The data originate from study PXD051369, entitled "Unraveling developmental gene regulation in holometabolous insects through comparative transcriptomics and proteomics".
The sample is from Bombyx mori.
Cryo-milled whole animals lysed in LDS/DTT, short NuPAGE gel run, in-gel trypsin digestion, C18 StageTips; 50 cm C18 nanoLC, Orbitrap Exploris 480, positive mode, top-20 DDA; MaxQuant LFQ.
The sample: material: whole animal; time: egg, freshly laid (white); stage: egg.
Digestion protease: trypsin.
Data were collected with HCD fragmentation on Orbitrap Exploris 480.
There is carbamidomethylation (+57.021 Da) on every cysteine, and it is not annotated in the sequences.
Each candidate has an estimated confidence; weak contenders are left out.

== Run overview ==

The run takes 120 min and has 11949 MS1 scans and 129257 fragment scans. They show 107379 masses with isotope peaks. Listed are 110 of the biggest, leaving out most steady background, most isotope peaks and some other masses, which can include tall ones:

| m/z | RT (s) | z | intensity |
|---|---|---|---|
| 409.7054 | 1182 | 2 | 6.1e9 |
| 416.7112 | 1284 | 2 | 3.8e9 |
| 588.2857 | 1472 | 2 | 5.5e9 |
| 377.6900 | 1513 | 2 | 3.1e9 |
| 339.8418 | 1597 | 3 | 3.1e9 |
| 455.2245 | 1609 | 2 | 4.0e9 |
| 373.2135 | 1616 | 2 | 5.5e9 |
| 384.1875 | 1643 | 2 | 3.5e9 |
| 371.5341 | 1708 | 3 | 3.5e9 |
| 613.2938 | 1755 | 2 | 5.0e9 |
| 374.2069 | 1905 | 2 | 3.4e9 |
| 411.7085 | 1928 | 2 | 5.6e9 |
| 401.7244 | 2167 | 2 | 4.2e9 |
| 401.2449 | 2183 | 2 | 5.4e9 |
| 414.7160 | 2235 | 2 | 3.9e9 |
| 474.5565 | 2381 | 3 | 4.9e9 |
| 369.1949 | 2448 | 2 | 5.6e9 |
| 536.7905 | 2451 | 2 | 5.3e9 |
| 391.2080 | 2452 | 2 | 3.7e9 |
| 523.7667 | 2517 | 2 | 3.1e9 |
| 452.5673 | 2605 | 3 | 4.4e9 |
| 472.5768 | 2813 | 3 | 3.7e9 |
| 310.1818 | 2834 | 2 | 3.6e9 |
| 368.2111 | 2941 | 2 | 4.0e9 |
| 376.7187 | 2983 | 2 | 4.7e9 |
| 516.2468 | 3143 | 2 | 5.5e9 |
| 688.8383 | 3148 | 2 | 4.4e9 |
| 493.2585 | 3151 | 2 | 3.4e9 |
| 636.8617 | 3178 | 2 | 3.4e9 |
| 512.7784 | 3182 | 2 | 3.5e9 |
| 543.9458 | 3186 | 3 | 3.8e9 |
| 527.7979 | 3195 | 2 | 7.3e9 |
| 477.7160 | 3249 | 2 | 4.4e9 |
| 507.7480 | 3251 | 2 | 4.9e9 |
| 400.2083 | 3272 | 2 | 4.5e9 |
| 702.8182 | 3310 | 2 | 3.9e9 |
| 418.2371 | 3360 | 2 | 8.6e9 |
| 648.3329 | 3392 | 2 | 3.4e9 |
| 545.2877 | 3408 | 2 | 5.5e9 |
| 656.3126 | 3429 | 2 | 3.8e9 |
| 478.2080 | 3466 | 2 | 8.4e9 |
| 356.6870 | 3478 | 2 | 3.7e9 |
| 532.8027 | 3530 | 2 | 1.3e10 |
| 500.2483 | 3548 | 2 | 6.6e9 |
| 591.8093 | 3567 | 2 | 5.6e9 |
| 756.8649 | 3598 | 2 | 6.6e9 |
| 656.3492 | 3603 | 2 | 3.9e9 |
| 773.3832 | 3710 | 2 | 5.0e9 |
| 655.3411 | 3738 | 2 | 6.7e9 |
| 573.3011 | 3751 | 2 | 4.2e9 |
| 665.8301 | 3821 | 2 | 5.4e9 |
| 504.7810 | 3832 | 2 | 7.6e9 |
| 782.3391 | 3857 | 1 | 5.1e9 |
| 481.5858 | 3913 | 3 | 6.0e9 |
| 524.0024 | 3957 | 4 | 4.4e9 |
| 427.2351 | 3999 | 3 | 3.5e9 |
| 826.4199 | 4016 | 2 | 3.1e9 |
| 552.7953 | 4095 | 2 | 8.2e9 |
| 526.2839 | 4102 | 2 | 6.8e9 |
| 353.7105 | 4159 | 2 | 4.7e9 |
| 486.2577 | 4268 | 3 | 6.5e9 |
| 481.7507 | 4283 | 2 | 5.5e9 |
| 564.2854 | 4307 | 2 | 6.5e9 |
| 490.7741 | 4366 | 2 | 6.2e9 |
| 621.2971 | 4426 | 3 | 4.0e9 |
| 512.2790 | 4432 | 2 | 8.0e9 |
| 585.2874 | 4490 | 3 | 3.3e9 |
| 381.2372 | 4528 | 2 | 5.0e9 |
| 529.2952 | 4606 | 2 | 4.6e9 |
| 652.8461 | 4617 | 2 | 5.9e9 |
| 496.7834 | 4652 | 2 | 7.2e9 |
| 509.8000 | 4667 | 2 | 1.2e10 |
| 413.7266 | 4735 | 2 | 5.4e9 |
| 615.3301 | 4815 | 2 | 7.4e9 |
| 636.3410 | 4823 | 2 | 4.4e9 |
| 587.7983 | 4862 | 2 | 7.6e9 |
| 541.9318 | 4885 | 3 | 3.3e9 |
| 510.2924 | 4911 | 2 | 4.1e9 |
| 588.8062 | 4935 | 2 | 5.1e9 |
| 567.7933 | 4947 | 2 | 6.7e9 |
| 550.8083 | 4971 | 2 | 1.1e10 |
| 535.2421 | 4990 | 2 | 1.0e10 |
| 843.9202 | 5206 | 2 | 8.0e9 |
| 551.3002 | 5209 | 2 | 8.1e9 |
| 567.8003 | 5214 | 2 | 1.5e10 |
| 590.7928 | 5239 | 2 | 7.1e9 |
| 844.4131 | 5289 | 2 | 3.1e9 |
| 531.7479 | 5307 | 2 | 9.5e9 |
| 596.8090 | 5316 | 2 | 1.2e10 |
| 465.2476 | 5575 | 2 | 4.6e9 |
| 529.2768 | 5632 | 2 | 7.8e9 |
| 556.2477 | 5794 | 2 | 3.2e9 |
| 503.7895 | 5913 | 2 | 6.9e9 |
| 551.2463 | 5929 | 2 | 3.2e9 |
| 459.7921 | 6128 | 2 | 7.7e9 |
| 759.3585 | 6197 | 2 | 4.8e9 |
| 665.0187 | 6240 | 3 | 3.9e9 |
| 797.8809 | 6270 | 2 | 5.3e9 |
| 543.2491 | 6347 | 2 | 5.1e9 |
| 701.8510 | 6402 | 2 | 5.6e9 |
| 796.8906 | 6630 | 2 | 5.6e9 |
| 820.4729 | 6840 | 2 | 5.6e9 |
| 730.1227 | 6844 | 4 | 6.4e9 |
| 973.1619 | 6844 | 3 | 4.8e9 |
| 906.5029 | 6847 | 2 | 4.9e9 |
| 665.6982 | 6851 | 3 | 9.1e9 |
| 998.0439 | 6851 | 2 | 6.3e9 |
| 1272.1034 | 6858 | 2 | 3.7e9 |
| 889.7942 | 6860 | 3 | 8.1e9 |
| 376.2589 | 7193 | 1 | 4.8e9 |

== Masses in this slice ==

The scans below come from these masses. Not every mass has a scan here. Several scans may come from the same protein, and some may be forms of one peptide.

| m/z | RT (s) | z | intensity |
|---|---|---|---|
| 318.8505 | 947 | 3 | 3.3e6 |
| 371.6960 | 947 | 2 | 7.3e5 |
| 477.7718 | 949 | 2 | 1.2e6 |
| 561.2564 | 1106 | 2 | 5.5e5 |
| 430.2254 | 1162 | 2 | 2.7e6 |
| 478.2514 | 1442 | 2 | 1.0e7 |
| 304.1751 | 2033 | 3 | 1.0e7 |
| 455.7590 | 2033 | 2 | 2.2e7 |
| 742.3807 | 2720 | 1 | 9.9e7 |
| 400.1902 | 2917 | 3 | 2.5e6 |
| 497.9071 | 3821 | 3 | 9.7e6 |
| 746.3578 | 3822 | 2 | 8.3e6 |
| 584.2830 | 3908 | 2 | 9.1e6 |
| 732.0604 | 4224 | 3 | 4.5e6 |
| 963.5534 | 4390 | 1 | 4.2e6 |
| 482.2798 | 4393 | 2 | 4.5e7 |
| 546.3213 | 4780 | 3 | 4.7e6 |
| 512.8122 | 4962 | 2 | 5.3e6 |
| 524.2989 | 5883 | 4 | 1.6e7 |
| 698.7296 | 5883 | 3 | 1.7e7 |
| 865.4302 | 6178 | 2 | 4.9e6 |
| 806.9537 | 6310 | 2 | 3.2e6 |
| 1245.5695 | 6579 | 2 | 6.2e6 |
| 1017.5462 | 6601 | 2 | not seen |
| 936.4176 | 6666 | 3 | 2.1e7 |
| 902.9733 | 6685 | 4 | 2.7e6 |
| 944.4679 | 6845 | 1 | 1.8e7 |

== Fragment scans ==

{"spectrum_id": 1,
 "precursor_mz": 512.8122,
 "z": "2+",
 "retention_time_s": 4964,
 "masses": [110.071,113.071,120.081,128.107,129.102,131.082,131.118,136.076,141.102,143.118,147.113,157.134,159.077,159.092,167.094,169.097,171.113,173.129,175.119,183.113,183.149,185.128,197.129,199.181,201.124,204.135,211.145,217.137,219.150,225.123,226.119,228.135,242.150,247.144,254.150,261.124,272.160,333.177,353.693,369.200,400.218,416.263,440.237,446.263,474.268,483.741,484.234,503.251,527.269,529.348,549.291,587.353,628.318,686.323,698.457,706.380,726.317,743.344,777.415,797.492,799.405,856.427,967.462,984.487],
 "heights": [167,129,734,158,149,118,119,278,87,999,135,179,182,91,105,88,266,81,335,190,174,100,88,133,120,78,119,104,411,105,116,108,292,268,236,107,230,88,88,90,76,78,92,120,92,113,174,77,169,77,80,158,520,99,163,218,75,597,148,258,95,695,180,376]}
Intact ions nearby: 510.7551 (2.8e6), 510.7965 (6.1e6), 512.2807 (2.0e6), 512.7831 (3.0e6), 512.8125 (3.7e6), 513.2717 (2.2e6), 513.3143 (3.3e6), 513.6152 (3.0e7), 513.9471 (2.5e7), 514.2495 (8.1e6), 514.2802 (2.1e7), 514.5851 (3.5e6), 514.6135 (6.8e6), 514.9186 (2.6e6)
Candidates:
1) INPLLLGER	0.90
Source protein: Sedoheptulokinase (101739194, A0A8R2AKZ8)
Explained peaks: 175.119 is y1+; 474.268 is y4+; 587.353 is y5+; 797.492 is y7+; 228.135 is b2+
Probably co-isolated: VFAPYLEGK [z=2] - 147.113 is y1+; 204.135 is y2+; 247.144 is b2+; 333.177 is y3+; 446.263 is y4+; 706.380 is y6+; 777.415 is y7+

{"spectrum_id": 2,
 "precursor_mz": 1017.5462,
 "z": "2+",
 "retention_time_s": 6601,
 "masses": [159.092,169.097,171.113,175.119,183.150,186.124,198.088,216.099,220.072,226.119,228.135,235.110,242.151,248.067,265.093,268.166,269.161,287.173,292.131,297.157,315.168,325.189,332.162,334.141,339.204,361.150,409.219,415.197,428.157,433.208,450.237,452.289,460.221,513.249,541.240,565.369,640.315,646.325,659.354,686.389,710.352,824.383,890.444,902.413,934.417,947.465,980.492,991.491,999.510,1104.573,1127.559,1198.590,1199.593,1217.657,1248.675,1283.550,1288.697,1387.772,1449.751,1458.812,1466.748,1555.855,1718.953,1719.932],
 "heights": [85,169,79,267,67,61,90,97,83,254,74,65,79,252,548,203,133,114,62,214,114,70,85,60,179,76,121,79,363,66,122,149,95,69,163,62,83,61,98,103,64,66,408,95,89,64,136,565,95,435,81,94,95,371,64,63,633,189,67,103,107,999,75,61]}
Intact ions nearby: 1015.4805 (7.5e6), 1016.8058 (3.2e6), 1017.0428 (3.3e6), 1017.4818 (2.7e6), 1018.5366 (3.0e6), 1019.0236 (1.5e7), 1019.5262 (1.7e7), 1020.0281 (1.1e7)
Candidates:
1) AGSVYPAVALITPTVSEAMR picked at isotope +1	0.99
Source protein: glycogenin glucosyltransferase (A0A8R2QW91)
Explained peaks: 175.119 is y1+; 890.444 is y8+; 991.491 is y9+; 1104.573 is y10+; 1217.657 is y11+; 1288.697 is y12+; 1387.772 is y13+; 1458.812 is y14+; 1555.855 is y15+; 216.099 is b3+; 315.168 is b4+; 646.325 is b7+; 198.088 is b3-H2O+; 297.157 is b4-H2O+; 460.221 is b5-H2O+; 287.173 is a4+; 169.097 is int PA; 171.113 is int AV; 242.151 is int AVA; 268.166 is int PAV; 332.162 is int YPA; 339.204 is int PAVA; 452.289 is int PAVAL; 565.369 is int PAVALI

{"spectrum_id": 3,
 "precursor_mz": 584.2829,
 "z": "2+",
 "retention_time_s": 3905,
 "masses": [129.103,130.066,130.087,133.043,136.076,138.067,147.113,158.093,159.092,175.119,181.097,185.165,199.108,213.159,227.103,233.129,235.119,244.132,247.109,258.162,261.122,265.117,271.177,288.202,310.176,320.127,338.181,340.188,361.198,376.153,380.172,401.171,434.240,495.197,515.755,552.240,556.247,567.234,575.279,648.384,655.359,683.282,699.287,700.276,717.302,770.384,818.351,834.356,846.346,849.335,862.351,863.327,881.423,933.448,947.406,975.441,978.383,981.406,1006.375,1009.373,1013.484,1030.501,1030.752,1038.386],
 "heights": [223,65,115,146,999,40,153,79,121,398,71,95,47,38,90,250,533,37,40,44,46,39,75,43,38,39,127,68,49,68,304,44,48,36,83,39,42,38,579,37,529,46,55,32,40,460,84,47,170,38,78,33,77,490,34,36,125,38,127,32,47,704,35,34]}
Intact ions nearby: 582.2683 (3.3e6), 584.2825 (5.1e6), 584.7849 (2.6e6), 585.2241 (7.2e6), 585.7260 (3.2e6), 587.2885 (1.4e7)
Candidates:
1) HPYDGFYLR	0.99
Source protein: glycogenin glucosyltransferase (A0A8R2QW91)
Explained peaks: 175.119 is y1+; 288.202 is y2+; 655.359 is y5+; 770.384 is y6+; 933.448 is y7+; 1030.501 is y8+; 515.755 is y8++; 235.119 is b2+; 717.302 is b6+; 158.093 is y1-NH3+; 271.177 is y2-NH3+; 434.240 is y3-NH3+; 1013.484 is y8-NH3+; 380.172 is b3-H2O+; 495.197 is b4-H2O+; 699.287 is b6-H2O+; 862.351 is b7-H2O+; 975.441 is b8-H2O+; 575.279 is p-H2O++; 233.129 is int PY-CO; 261.122 is int PY; 320.127 is int DGF; 376.153 is int PYD; 136.076 is Y immonium

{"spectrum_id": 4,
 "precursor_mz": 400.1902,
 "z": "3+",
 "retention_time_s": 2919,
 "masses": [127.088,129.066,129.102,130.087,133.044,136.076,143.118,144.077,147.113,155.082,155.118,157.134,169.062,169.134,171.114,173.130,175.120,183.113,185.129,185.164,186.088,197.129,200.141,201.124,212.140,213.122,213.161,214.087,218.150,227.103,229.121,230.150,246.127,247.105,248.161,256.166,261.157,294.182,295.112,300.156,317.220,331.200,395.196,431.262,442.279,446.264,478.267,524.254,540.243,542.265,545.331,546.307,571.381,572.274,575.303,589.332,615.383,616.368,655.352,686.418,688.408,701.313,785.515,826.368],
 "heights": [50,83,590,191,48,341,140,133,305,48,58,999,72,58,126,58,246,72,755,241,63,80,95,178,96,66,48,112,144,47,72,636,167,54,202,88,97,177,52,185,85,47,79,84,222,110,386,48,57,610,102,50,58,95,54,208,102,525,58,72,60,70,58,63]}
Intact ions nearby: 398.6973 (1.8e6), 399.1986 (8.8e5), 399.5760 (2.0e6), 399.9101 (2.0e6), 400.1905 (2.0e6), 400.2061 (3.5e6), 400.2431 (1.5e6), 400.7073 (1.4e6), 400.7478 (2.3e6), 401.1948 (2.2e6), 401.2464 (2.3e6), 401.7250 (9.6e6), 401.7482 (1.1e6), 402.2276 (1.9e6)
Candidates:
1) VCIYDYHTK	0.85
Source protein: Sedoheptulokinase (101739194, A0A8R2AKZ8)
Explained peaks: 147.113 is y1+; 248.161 is y2+; 826.368 is y6+; 129.102 is y1-H2O+; 130.087 is y1-NH3+; 230.150 is y2-H2O+; 133.044 is C(cam) immonium; 136.076 is Y immonium
Probably co-isolated: AIAVEVAK [z=2] - 185.129 is b2+; 218.150 is y2+; 256.166 is b3+; 317.220 is y3+; 446.264 is y4+; 545.331 is y5+; 616.368 is y6+

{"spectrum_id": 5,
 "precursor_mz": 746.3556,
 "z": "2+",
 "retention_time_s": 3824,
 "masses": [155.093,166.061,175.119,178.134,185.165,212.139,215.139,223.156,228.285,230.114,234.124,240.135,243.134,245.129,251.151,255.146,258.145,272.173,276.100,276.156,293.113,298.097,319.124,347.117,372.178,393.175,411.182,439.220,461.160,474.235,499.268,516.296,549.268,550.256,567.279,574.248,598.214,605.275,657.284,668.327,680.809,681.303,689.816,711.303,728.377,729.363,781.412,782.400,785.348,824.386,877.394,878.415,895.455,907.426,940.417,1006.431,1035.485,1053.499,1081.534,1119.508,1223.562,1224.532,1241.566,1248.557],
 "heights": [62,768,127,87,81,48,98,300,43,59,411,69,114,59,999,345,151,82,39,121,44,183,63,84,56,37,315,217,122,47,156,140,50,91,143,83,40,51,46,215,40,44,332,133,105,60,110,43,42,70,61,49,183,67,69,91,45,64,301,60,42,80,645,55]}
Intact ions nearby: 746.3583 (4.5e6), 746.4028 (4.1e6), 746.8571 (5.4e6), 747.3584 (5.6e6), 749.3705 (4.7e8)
Candidates:
1) IHCWNLTQYEK	0.99
Source protein: glycogenin glucosyltransferase (A0A8R2QW91)
Explained peaks: 276.156 is y2+; 439.220 is y3+; 567.279 is y4+; 668.327 is y5+; 781.412 is y6+; 895.455 is y7+; 1081.534 is y8+; 1241.566 is y9+; 689.816 is y10++; 251.151 is b2+; 411.182 is b3+; 711.303 is b5+; 824.386 is b6+; 1053.499 is b8+; 258.145 is y2-H2O+; 549.268 is y4-H2O+; 550.256 is y4-NH3+; 1223.562 is y9-H2O+; 1224.532 is y9-NH3+; 680.809 is y10-H2O++; 681.303 is y10-NH3++; 393.175 is b3-H2O+; 907.426 is b7-H2O+; 1035.485 is b8-H2O+; 223.156 is a2+; 215.139 is int LT; 230.114 is int TQ; 293.113 is int YE; 298.097 is int HC; 319.124 is int CW-CO; 347.117 is int CW; 461.160 is int CWN; 574.248 is int CWNL

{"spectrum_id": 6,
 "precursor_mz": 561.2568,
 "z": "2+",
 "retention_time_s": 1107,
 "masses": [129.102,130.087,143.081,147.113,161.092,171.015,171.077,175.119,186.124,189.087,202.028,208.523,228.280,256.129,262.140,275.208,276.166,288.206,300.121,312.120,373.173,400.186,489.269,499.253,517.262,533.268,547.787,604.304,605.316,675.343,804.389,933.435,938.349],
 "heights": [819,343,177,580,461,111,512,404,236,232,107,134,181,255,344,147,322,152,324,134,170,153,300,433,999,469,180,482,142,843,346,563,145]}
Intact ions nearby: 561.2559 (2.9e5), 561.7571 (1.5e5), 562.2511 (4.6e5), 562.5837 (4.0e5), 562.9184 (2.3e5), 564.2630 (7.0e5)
Candidates:
1) STEEAAQETR	0.99
Source protein: glycogenin glucosyltransferase (A0A8R2QW91)
Explained peaks: 175.119 is y1+; 276.166 is y2+; 533.268 is y4+; 604.304 is y5+; 675.343 is y6+; 804.389 is y7+; 933.435 is y8+; 189.087 is b2+; 171.077 is b2-H2O+; 300.121 is b3-H2O+; 161.092 is a2+; 143.081 is int AA; 400.186 is int EAAQ

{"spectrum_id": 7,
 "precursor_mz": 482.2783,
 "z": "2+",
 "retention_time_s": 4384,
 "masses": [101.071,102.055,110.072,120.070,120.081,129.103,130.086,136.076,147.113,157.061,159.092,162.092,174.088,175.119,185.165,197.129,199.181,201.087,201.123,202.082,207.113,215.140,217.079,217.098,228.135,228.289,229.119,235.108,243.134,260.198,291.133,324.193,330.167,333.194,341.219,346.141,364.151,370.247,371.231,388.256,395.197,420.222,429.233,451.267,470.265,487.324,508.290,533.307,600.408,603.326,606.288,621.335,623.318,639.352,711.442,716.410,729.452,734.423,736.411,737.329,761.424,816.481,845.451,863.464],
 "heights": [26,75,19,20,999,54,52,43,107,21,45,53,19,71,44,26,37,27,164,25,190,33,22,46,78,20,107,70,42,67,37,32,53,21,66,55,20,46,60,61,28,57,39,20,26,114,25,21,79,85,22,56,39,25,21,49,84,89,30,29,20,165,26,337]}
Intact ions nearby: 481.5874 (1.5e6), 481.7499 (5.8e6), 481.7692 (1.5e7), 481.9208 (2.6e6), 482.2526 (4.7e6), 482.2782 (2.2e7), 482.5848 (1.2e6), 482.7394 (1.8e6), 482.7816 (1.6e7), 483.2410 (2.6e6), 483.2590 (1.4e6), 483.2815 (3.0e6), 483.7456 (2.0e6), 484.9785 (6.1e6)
Candidates:
1) FSEIVQLK	0.99
Source protein: Vacuolar proton pump subunit B (B3VBE3)
Explained peaks: 147.113 is y1+; 260.198 is y2+; 388.256 is y3+; 487.324 is y4+; 600.408 is y5+; 729.452 is y6+; 816.481 is y7+; 235.108 is b2+; 364.151 is b3+; 129.103 is y1-H2O+; 130.086 is y1-NH3+; 370.247 is y3-H2O+; 371.231 is y3-NH3+; 711.442 is y6-H2O+; 217.098 is b2-H2O+; 346.141 is b3-H2O+; 207.113 is a2+; 215.140 is int EI-CO; 228.135 is int VQ; 243.134 is int EI; 330.167 is int SEI; 341.219 is int IVQ; 429.233 is int SEIV; 101.071 is Q immonium; 102.055 is E immonium; 120.081 is F immonium

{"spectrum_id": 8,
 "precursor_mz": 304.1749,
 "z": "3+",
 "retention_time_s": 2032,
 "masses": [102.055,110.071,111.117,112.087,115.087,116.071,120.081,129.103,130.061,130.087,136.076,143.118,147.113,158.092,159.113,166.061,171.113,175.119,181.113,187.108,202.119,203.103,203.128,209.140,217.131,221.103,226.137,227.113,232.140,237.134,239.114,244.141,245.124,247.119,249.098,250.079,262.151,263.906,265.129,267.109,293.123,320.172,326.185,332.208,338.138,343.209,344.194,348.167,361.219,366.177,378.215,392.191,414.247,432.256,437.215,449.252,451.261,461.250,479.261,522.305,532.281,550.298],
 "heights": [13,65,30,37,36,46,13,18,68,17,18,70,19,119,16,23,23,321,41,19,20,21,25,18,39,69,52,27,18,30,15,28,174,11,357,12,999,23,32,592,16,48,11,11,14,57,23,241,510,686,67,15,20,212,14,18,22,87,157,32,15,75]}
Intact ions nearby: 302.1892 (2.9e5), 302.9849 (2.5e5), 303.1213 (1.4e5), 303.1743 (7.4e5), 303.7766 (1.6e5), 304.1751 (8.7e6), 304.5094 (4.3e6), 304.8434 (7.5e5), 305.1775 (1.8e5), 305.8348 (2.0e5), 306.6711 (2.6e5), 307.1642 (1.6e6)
Candidates:
1) EHVLAVSR	0.99
Source protein: Vacuolar proton pump subunit B (B3VBE3)
Explained peaks: 175.119 is y1+; 262.151 is y2+; 361.219 is y3+; 181.113 is y3++; 432.256 is y4+; 267.109 is b2+; 366.177 is b3+; 479.261 is b4+; 550.298 is b5+; 158.092 is y1-NH3+; 244.141 is y2-H2O+; 245.124 is y2-NH3+; 343.209 is y3-H2O+; 344.194 is y3-NH3+; 414.247 is y4-H2O+; 249.098 is b2-H2O+; 348.167 is b3-H2O+; 461.250 is b4-H2O+; 102.055 is a1+; 239.114 is a2+; 522.305 is a5+; 143.118 is int AV-CO; 159.113 is int VS-CO; 171.113 is int AV; 187.108 is int VS; 209.140 is int HV-CO; 237.134 is int HV; 110.071 is H immonium; 112.087 is R-NH3 immonium

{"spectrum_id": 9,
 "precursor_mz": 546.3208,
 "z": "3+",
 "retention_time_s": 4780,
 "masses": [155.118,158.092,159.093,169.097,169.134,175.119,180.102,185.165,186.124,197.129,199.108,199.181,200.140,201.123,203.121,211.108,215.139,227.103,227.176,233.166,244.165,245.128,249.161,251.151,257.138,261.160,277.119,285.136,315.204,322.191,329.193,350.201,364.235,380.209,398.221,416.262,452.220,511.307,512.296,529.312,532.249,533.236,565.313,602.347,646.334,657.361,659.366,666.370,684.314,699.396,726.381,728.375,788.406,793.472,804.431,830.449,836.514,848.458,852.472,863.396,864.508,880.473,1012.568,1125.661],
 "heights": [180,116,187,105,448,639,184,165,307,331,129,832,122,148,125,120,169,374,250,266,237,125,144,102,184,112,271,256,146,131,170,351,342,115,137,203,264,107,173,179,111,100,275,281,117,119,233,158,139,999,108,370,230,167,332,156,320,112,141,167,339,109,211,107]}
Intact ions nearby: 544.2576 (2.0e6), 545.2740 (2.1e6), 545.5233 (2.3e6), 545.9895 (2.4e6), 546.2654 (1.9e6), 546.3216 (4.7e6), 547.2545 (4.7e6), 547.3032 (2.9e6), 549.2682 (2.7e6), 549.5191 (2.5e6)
Candidates:
1) IIHFIGAGKPWLQR picked at isotope +1	0.99
Source protein: glycogenin glucosyltransferase (A0A8R2QW91)
Explained peaks: 175.119 is y1+; 416.262 is y3+; 602.347 is y4+; 699.396 is y5+; 350.201 is y5++; 1012.568 is y9+; 1125.661 is y10+; 227.176 is b2+; 364.235 is b3+; 511.307 is b4+; 158.092 is y1-NH3+; 199.181 is a2+; 398.221 is int IHF; 159.093 is W immonium

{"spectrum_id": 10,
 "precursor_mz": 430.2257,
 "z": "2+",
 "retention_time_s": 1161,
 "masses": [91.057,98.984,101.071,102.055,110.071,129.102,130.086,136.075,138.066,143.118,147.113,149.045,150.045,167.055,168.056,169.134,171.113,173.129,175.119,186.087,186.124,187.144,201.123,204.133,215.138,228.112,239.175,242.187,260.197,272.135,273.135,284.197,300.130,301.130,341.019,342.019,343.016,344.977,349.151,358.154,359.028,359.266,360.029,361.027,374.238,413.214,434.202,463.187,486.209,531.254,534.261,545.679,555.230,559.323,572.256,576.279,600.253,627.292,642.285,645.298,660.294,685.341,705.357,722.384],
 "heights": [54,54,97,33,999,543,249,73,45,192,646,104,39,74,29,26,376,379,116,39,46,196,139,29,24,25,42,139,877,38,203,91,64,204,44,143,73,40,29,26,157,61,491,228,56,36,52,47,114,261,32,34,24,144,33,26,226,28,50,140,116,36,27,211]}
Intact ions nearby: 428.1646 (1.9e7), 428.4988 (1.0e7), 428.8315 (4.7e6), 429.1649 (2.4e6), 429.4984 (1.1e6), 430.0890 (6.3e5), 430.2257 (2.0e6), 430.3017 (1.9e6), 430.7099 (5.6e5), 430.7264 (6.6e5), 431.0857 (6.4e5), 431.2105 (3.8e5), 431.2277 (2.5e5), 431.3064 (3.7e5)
Candidates:
1) HYGQNLK	0.99
Source protein: glycogenin glucosyltransferase (A0A8R2QW91)
Explained peaks: 147.113 is y1+; 260.197 is y2+; 374.238 is y3+; 559.323 is y5+; 722.384 is y6+; 301.130 is b2+; 358.154 is b3+; 486.209 is b4+; 600.253 is b5+; 129.102 is y1-H2O+; 130.086 is y1-NH3+; 242.187 is y2-H2O+; 705.357 is y6-NH3+; 273.135 is a2+; 572.256 is a5+; 186.087 is int GQ; 300.130 is int GQN; 349.151 is int YGQ; 413.214 is int GQNL; 101.071 is Q immonium; 110.071 is H immonium; 136.075 is Y immonium

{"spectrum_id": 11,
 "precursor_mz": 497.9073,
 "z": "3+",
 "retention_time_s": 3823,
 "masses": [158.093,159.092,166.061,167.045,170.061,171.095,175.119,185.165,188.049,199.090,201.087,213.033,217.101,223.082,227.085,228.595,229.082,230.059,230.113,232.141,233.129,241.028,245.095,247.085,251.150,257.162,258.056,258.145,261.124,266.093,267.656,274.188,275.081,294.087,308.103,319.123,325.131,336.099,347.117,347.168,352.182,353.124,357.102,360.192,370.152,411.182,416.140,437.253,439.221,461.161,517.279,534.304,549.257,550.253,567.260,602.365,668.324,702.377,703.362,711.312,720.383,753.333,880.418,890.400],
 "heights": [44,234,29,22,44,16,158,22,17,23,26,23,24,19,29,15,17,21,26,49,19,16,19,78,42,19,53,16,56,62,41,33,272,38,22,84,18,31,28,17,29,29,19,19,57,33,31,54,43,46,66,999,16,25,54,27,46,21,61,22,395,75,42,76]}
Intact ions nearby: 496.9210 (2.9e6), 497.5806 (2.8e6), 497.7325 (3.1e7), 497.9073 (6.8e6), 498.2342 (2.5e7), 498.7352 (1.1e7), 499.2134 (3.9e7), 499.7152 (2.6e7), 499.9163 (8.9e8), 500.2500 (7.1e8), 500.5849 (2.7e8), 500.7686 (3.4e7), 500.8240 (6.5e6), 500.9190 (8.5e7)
Same neutral mass as scan 5, in a different charge state and at about the same time. Recurring here: that scan's b2+, b3+, b5+, y3+ and y5+.
Candidates:
1) IHCWNLTQYEK	0.90
Source protein: glycogenin glucosyltransferase (A0A8R2QW91)
Explained peaks: 439.221 is y3+; 668.324 is y5+; 251.150 is b2+; 411.182 is b3+; 711.312 is b5+; 258.145 is y2-H2O+; 549.257 is y4-H2O+; 550.253 is y4-NH3+; 159.092 is W immonium
Probably co-isolated: NCWPYVR [z=2] - 175.119 is y1+; 274.188 is y2+; 275.081 is b2+; 437.253 is y3+; 461.161 is b3+; 534.304 is y4+; 720.383 is y5+; 880.418 is y6+

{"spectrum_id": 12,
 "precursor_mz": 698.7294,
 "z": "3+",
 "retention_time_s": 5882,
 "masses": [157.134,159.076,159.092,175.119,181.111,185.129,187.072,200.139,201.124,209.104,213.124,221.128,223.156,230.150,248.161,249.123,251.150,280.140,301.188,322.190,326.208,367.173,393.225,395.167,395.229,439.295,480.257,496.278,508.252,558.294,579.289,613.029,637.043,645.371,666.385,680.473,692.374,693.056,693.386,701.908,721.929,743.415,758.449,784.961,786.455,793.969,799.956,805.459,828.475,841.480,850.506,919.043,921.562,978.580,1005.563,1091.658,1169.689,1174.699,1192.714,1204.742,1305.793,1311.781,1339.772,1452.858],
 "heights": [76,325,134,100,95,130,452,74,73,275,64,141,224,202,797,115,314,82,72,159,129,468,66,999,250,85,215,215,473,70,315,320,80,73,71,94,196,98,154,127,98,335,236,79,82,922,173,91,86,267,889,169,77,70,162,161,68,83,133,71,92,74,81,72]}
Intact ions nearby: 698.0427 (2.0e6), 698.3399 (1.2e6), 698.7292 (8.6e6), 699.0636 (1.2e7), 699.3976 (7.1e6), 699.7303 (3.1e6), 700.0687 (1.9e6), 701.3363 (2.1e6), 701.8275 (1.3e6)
Candidates:
1) DAAHLALLQRPELGITFTK	0.99
Source protein: glycogenin glucosyltransferase (A0A8R2QW91)
Explained peaks: 248.161 is y2+; 395.229 is y3+; 496.278 is y4+; 666.385 is y6+; 1005.563 is y9+; 645.371 is y11++; 701.908 is y12++; 758.449 is y13++; 793.969 is y14++; 850.506 is y15++; 919.043 is y16++; 613.029 is y16+++; 187.072 is b2+; 395.167 is b4+; 508.252 is b5+; 579.289 is b6+; 692.374 is b7+; 805.459 is b8+; 743.415 is b14++; 799.956 is b15++; 230.150 is y2-H2O+; 784.961 is y14-H2O++; 841.480 is b16-H2O++; 159.076 is a2+; 367.173 is a4+; 480.257 is a5+; 693.056 is p-NH3+++; 157.134 is int LA-CO; 185.129 is int LA; 209.104 is int AH; 221.128 is int TF-CO; 223.156 is int HL-CO; 249.123 is int TF; 251.150 is int HL; 280.140 is int AAH; 322.190 is int AHL; 393.225 is int AAHL; 693.386 is p-NH3+++ iso1

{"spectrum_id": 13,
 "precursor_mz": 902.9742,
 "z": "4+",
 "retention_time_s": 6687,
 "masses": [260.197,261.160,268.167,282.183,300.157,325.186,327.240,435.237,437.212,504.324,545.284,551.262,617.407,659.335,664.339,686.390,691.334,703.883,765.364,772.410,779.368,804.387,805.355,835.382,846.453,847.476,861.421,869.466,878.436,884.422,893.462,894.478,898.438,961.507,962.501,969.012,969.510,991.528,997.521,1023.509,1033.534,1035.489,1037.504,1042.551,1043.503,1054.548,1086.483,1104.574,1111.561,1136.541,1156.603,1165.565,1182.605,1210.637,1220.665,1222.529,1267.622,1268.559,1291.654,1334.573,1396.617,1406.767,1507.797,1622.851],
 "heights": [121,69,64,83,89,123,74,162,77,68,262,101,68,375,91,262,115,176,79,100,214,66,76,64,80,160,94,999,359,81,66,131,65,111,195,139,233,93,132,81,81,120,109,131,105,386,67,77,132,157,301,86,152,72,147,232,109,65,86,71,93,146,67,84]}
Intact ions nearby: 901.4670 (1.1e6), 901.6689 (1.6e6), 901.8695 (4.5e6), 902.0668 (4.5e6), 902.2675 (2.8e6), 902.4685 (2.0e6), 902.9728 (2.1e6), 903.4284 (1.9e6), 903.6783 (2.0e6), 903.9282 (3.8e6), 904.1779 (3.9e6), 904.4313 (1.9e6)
Candidates:
1) VFN[Deamidated]GSGKPIDKGPPILAEDFLDIQGQPINPWSR picked at isotope +2	0.90
Source protein: Vacuolar proton pump subunit B (B3VBE3)
Explained peaks: 545.284 is y4+; 659.335 is y5+; 772.410 is y6+; 869.466 is y7+; 435.237 is y7++; 997.521 is y8+; 1054.548 is y9+; 1182.605 is y10+; 893.462 is y15++; 691.334 is b7+; 969.012 is b19++; 1042.551 is b20++; 1156.603 is b22++; 1037.504 is y9-NH3+; 1165.565 is y10-NH3+; 1033.534 is b20-H2O++; 325.186 is int PIN; 969.510 is b19++ iso1

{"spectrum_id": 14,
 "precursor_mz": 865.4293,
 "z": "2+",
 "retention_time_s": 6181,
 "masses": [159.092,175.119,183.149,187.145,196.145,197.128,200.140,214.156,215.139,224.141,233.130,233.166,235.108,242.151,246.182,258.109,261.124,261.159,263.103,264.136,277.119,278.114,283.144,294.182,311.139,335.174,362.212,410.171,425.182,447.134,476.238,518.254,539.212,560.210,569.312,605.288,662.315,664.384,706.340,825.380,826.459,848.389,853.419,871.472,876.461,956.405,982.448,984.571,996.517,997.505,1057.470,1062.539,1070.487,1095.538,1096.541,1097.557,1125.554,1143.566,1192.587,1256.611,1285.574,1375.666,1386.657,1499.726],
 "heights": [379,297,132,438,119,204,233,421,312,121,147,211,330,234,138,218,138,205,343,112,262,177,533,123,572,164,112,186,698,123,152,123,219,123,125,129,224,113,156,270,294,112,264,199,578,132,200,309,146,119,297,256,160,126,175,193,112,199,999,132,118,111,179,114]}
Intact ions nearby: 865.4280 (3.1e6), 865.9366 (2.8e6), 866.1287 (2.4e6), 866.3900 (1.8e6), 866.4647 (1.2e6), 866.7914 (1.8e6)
Candidates:
1) FYNLPLEFTSGGDAAK	0.99
Source protein: Sedoheptulokinase (101739194, A0A8R2AKZ8)
Explained peaks: 518.254 is y6+; 605.288 is y7+; 706.340 is y8+; 853.419 is y9+; 982.448 is y10+; 1095.538 is y11+; 1192.587 is y12+; 311.139 is b2+; 425.182 is b3+; 1125.554 is b9+; 200.140 is y2-H2O+; 283.144 is a2+; 258.109 is int DAA
Probably co-isolated: ITDDDLTMYWDDVK [z=2] - 215.139 is b2+; 246.182 is y2+; 476.238 is y4+; 662.315 is y5+; 825.380 is y6+; 1057.470 is y8+; 1285.574 is y10+

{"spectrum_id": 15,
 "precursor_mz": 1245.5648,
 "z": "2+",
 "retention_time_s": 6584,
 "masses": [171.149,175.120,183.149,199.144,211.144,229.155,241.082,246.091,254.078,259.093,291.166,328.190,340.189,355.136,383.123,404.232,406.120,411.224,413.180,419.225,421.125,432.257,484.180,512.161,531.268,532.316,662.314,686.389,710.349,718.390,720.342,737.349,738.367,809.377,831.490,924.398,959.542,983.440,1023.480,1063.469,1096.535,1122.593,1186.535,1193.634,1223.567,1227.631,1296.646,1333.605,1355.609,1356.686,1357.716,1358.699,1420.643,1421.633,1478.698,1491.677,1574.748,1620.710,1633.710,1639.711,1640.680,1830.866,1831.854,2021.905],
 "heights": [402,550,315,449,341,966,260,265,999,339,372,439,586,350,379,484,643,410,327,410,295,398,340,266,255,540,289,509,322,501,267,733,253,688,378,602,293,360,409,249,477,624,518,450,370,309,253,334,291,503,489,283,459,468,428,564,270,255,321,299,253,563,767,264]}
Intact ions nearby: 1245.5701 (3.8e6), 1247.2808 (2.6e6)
Candidates:
1) QGWEAGNIDYMGADSFDNIWAK picked at isotope +2	0.50
2) DTWYSGIRSMFEFTMCFRR	0.15
3) Q[Deamidated]GWEAGNIDYMGADSFDNIWAK picked at isotope +1	0.05
Source protein: glycogenin glucosyltransferase (A0A8R2QW91), if the peptide is right
Explained peaks (top candidate): 404.232 is y3+; 1223.567 is y11+; 355.136 is b3-NH3+; 484.180 is b4-NH3+

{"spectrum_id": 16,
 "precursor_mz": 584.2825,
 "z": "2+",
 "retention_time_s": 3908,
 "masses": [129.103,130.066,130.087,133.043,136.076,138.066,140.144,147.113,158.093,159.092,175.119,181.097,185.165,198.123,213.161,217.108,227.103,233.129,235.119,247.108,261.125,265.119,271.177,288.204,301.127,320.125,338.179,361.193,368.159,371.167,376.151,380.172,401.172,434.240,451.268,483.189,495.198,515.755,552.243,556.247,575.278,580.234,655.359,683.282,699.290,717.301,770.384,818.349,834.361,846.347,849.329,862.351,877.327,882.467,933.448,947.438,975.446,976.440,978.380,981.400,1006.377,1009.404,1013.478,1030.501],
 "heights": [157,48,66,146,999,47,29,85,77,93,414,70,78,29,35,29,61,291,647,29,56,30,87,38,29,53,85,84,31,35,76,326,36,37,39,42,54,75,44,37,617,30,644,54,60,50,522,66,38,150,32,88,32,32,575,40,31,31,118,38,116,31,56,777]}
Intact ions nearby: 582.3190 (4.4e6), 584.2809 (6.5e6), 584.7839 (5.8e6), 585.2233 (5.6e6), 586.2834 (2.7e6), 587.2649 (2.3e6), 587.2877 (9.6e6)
Same precursor as scan 3 and at about the same time. Recurring here: that scan's b6+, y1+, y2+, y5+, y6+, y7+, y8+ and y8++.
Candidates:
1) HPYDGFYLR	0.99
Source protein: glycogenin glucosyltransferase (A0A8R2QW91)
Explained peaks: 175.119 is y1+; 288.204 is y2+; 451.268 is y3+; 655.359 is y5+; 770.384 is y6+; 933.448 is y7+; 1030.501 is y8+; 515.755 is y8++; 235.119 is b2+; 717.301 is b6+; 158.093 is y1-NH3+; 271.177 is y2-NH3+; 434.240 is y3-NH3+; 1013.478 is y8-NH3+; 217.108 is b2-H2O+; 380.172 is b3-H2O+; 495.198 is b4-H2O+; 699.290 is b6-H2O+; 862.351 is b7-H2O+; 975.446 is b8-H2O+; 575.278 is p-H2O++; 233.129 is int PY-CO; 261.125 is int PY; 320.125 is int DGF; 368.159 is int GFY; 376.151 is int PYD; 483.189 is int YDGF; 136.076 is Y immonium

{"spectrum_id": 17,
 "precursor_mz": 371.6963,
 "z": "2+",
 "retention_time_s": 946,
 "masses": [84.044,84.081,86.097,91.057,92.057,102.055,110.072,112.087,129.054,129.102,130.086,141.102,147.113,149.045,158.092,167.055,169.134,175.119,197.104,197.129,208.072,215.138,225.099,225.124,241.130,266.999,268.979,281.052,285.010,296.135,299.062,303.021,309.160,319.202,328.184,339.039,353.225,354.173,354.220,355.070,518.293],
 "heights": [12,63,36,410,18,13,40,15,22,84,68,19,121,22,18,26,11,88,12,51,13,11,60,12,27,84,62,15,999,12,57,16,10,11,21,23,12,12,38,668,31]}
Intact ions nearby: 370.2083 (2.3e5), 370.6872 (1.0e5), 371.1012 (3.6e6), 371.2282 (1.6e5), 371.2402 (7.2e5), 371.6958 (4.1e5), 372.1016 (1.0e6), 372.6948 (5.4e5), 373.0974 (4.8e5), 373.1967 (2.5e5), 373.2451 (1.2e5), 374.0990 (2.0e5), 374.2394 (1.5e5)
Candidates:
1) SHAQATK	0.65
Source protein: Vacuolar proton pump subunit B (B3VBE3), if the peptide is right
Explained peaks: 147.113 is y1+; 319.202 is y3+; 518.293 is y5+; 328.184 is y6++; 225.099 is b2+; 296.135 is b3+; 129.102 is y1-H2O+; 130.086 is y1-NH3+; 197.104 is a2+; 84.044 is Q-NH3 immonium; 84.081 is K-NH3 immonium; 110.072 is H immonium

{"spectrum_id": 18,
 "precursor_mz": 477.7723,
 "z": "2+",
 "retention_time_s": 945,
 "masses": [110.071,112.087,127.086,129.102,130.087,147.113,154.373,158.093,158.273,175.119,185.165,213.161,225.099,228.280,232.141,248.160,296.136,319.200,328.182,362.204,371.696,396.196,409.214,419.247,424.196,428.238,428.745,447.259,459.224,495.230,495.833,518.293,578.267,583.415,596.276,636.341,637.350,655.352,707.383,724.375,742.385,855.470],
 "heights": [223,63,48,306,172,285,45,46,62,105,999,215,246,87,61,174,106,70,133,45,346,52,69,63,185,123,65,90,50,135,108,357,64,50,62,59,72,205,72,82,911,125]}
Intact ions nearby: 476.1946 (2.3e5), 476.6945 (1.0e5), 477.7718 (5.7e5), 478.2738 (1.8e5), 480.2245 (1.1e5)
Candidates:
1) VISHAQATK	0.99
Source protein: Vacuolar proton pump subunit B (B3VBE3)
Explained peaks: 147.113 is y1+; 248.160 is y2+; 319.200 is y3+; 447.259 is y4+; 518.293 is y5+; 655.352 is y6+; 328.182 is y6++; 742.385 is y7+; 371.696 is y7++; 855.470 is y8+; 428.238 is y8++; 213.161 is b2+; 636.341 is b6+; 707.383 is b7+; 129.102 is y1-H2O+; 130.087 is y1-NH3+; 637.350 is y6-H2O+; 724.375 is y7-H2O+; 419.247 is b4-H2O+; 185.165 is a2+; 225.099 is int SH; 296.136 is int SHA; 424.196 is int SHAQ; 110.071 is H immonium

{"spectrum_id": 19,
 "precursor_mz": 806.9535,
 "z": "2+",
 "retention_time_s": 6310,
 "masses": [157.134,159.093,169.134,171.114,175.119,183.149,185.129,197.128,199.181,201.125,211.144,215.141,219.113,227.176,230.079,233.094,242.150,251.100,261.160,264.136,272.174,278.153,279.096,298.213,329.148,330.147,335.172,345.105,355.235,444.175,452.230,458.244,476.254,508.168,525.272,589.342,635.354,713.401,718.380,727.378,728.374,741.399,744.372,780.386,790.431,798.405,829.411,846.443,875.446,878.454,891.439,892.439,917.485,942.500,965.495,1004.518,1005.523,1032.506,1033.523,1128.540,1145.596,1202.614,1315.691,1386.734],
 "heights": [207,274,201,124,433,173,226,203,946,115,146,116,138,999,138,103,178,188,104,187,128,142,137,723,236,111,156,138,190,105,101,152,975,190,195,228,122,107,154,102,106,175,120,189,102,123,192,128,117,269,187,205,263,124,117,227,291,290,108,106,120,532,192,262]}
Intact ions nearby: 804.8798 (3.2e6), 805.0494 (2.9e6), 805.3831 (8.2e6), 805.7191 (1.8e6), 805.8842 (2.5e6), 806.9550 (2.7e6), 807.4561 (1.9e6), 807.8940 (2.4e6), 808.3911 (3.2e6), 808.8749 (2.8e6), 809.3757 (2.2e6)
Candidates:
1) IIALGLDAQELPTMK	0.99
Source protein: Sedoheptulokinase (101739194, A0A8R2AKZ8)
Explained peaks: 278.153 is y2+; 476.254 is y4+; 589.342 is y5+; 718.380 is y6+; 846.443 is y7+; 917.485 is y8+; 1032.506 is y9+; 1145.596 is y10+; 1202.614 is y11+; 1315.691 is y12+; 1386.734 is y13+; 227.176 is b2+; 298.213 is b3+; 458.244 is y4-H2O+; 829.411 is y7-NH3+; 741.399 is y14-H2O++; 199.181 is a2+; 157.134 is int IA-CO; 171.114 is int LG; 183.149 is int LP-CO; 185.129 is int IA; 211.144 is int LP; 242.150 is int ALG; 329.148 is int AQE; 330.147 is int PTM; 355.235 is int IALG; 444.175 is int DAQE

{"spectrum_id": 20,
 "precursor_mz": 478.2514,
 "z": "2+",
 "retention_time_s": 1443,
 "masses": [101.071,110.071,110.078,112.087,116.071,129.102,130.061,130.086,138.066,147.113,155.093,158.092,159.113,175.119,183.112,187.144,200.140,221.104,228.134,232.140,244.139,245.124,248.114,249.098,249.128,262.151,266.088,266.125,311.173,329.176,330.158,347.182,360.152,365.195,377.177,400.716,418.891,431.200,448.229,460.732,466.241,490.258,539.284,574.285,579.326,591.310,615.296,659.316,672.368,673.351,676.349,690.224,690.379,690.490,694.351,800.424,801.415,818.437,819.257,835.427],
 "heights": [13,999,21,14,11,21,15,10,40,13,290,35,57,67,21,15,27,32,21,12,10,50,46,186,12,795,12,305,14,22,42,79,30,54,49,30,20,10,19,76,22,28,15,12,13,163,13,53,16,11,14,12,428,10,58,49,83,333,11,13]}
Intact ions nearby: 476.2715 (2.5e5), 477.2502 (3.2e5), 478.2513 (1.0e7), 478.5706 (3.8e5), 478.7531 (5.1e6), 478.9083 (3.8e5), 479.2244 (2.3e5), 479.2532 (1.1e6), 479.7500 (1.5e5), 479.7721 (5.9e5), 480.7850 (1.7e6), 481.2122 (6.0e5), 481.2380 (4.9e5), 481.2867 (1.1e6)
Candidates:
1) HQVTIDSR	0.99
Source protein: glycogenin glucosyltransferase (A0A8R2QW91)
Explained peaks: 175.119 is y1+; 262.151 is y2+; 377.177 is y3+; 490.258 is y4+; 591.310 is y5+; 690.379 is y6+; 818.437 is y7+; 266.125 is b2+; 365.195 is b3+; 466.241 is b4+; 579.326 is b5+; 694.351 is b6+; 158.092 is y1-NH3+; 244.139 is y2-H2O+; 245.124 is y2-NH3+; 360.152 is y3-NH3+; 574.285 is y5-NH3+; 672.368 is y6-H2O+; 673.351 is y6-NH3+; 800.424 is y7-H2O+; 801.415 is y7-NH3+; 400.716 is y7-H2O++; 248.114 is b2-H2O+; 249.098 is b2-NH3+; 347.182 is b3-H2O+; 448.229 is b4-H2O+; 200.140 is int QV-CO; 228.134 is int QV; 101.071 is Q immonium; 110.071 is H immonium; 112.087 is R-NH3 immonium

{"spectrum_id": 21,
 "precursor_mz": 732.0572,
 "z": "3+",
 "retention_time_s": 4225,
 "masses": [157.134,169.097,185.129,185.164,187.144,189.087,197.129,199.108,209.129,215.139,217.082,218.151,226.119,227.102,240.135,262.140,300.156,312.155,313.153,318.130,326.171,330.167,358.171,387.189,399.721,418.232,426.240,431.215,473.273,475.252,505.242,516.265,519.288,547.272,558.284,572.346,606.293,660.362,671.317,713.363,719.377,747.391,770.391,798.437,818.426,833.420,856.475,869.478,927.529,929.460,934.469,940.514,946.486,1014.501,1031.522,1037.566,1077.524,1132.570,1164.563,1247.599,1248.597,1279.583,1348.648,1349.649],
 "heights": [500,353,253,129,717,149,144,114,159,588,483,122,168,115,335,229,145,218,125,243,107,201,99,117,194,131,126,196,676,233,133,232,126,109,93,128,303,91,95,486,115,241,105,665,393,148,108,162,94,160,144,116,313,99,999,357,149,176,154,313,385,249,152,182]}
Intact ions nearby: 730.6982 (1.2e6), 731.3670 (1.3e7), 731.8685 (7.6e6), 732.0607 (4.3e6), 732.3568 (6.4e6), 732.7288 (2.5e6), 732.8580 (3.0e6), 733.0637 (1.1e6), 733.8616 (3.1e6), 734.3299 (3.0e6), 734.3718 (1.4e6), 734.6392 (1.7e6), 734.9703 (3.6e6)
Candidates:
1) EKIETIAAATEPAAPEVPQTK	0.90
Source protein: glycogenin glucosyltransferase (A0A8R2QW91)
Explained peaks: 473.273 is y4+; 572.346 is y5+; 798.437 is y7+; 399.721 is y7++; 869.478 is y8+; 940.514 is y9+; 1037.566 is y10+; 519.288 is y10++; 856.475 is b8+; 927.529 is b9+; 747.391 is b15++; 426.240 is y8-H2O++; 240.135 is b2-H2O+; 326.171 is int PEV
Probably co-isolated: ITDTPTNIMNVDK [z=2] - 215.139 is b2+; 262.140 is y2+; 330.167 is b3+; 431.215 is b4+; 475.252 is y4+; 606.293 is y5+; 719.377 is y6+; 833.420 is y7+; 934.469 is y8+; 1031.522 is y9+; 1132.570 is y10+; 1247.599 is y11+; 1348.648 is y12+

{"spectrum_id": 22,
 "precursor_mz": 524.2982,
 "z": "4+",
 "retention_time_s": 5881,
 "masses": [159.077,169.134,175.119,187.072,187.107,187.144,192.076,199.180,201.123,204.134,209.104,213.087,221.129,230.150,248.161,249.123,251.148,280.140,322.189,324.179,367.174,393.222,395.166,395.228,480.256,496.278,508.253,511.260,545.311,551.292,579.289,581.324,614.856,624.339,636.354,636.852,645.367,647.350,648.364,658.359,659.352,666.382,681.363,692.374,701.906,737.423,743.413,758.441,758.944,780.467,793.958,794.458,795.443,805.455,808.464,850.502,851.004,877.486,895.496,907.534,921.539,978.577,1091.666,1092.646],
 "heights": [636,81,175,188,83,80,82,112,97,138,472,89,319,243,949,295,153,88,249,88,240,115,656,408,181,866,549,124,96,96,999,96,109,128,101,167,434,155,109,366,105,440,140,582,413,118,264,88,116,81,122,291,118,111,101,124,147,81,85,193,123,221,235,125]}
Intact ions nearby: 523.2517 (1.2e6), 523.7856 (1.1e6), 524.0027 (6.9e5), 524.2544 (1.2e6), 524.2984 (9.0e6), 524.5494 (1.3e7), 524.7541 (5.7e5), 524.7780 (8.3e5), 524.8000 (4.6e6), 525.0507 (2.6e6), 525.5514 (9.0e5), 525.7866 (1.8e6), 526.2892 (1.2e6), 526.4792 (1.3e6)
The same neutral mass as scan 12, at another charge and at about the same time. Recurring here: scan 12's y3+, y4+, y6+, y11++, y12++, y13++, y14++ and y15++.
Candidates:
1) DAAHLALLQRPELGITFTK	0.99
Source protein: glycogenin glucosyltransferase (A0A8R2QW91)
Explained peaks: 248.161 is y2+; 395.228 is y3+; 496.278 is y4+; 666.382 is y6+; 645.367 is y11++; 701.906 is y12++; 758.441 is y13++; 793.958 is y14++; 850.502 is y15++; 187.072 is b2+; 395.166 is b4+; 508.253 is b5+; 579.289 is b6+; 692.374 is b7+; 805.455 is b8+; 545.311 is b10++; 658.359 is b12++; 743.413 is b14++; 230.150 is y2-H2O+; 648.364 is y6-H2O+; 636.354 is y11-H2O++; 636.852 is y11-NH3++; 159.077 is a2+; 367.174 is a4+; 480.256 is a5+; 551.292 is a6+; 209.104 is int AH; 221.129 is int TF-CO; 249.123 is int TF; 251.148 is int HL; 280.140 is int AAH; 322.189 is int AHL; 393.222 is int AAHL; 511.260 is int QRPE; 758.944 is y13++ iso1; 851.004 is y15++ iso1

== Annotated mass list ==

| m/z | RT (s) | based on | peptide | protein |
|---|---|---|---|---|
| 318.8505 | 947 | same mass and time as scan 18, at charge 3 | VISHAQATK | Vacuolar proton pump subunit B (B3VBE3) |
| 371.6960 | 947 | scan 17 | SHAQATK (uncertain) | Vacuolar proton pump subunit B (B3VBE3), if the peptide is right |
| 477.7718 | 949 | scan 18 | VISHAQATK | Vacuolar proton pump subunit B (B3VBE3) |
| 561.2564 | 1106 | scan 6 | STEEAAQETR | glycogenin glucosyltransferase (A0A8R2QW91) |
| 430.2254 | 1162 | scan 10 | HYGQNLK | glycogenin glucosyltransferase (A0A8R2QW91) |
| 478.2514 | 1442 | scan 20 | HQVTIDSR | glycogenin glucosyltransferase (A0A8R2QW91) |
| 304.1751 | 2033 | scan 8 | EHVLAVSR | Vacuolar proton pump subunit B (B3VBE3) |
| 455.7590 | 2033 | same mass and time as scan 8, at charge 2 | EHVLAVSR | Vacuolar proton pump subunit B (B3VBE3) |
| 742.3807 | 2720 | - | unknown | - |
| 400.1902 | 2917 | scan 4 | VCIYDYHTK | Sedoheptulokinase (A0A8R2AKZ8) |
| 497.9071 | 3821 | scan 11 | IHCWNLTQYEK | glycogenin glucosyltransferase (A0A8R2QW91) |
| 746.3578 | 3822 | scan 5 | IHCWNLTQYEK | glycogenin glucosyltransferase (A0A8R2QW91) |
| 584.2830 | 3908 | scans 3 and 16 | HPYDGFYLR | glycogenin glucosyltransferase (A0A8R2QW91) |
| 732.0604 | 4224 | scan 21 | EKIETIAAATEPAAPEVPQTK | glycogenin glucosyltransferase (A0A8R2QW91) |
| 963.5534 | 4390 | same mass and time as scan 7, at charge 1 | FSEIVQLK | Vacuolar proton pump subunit B (B3VBE3) |
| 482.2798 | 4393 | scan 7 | FSEIVQLK | Vacuolar proton pump subunit B (B3VBE3) |
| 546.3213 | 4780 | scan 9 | IIHFIGAGKPWLQR picked at isotope +1 | glycogenin glucosyltransferase (A0A8R2QW91) |
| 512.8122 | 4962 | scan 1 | INPLLLGER | Sedoheptulokinase (A0A8R2AKZ8) |
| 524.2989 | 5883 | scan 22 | DAAHLALLQRPELGITFTK | glycogenin glucosyltransferase (A0A8R2QW91) |
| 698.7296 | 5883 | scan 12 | DAAHLALLQRPELGITFTK | glycogenin glucosyltransferase (A0A8R2QW91) |
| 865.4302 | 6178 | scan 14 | FYNLPLEFTSGGDAAK | Sedoheptulokinase (A0A8R2AKZ8) |
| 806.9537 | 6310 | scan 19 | IIALGLDAQELPTMK | Sedoheptulokinase (A0A8R2AKZ8) |
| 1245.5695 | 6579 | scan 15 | QGWEAGNIDYMGADSFDNIWAK picked at isotope +2 (only a guess) | glycogenin glucosyltransferase (A0A8R2QW91), if the peptide is right |
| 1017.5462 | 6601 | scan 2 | AGSVYPAVALITPTVSEAMR picked at isotope +1 | glycogenin glucosyltransferase (A0A8R2QW91) |
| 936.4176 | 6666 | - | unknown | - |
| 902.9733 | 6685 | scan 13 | VFN[Deamidated]GSGKPIDKGPPILAEDFLDIQGQPINPWSR picked at isotope +2 | Vacuolar proton pump subunit B (B3VBE3) |
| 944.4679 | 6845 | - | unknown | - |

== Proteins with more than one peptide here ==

- Scans 1, 4, 14 and 19: 4 peptides of Sedoheptulokinase (101739194, A0A8R2AKZ8). These scans cover residues 21-29, 345-368 and 439-454 of its 462 residues.
- Scans 2, 3, 5, 6, 9, 10, 11, 12, 16, 20, 21 and 22: 9 peptides of glycogenin glucosyltransferase (A0A8R2QW91). These scans cover residues 29-48, 68-97, 203-223, 629-645, 1040-1060 and 1127-1136 of its 1137 residues. Scan 15 may belong here too.
- Scans 7, 8, 13 and 18: 4 peptides of Vacuolar proton pump subunit B (B3VBE3). These scans cover residues 4-20, 51-58 and 114-146 of its 494 residues. Scan 17 may belong here too.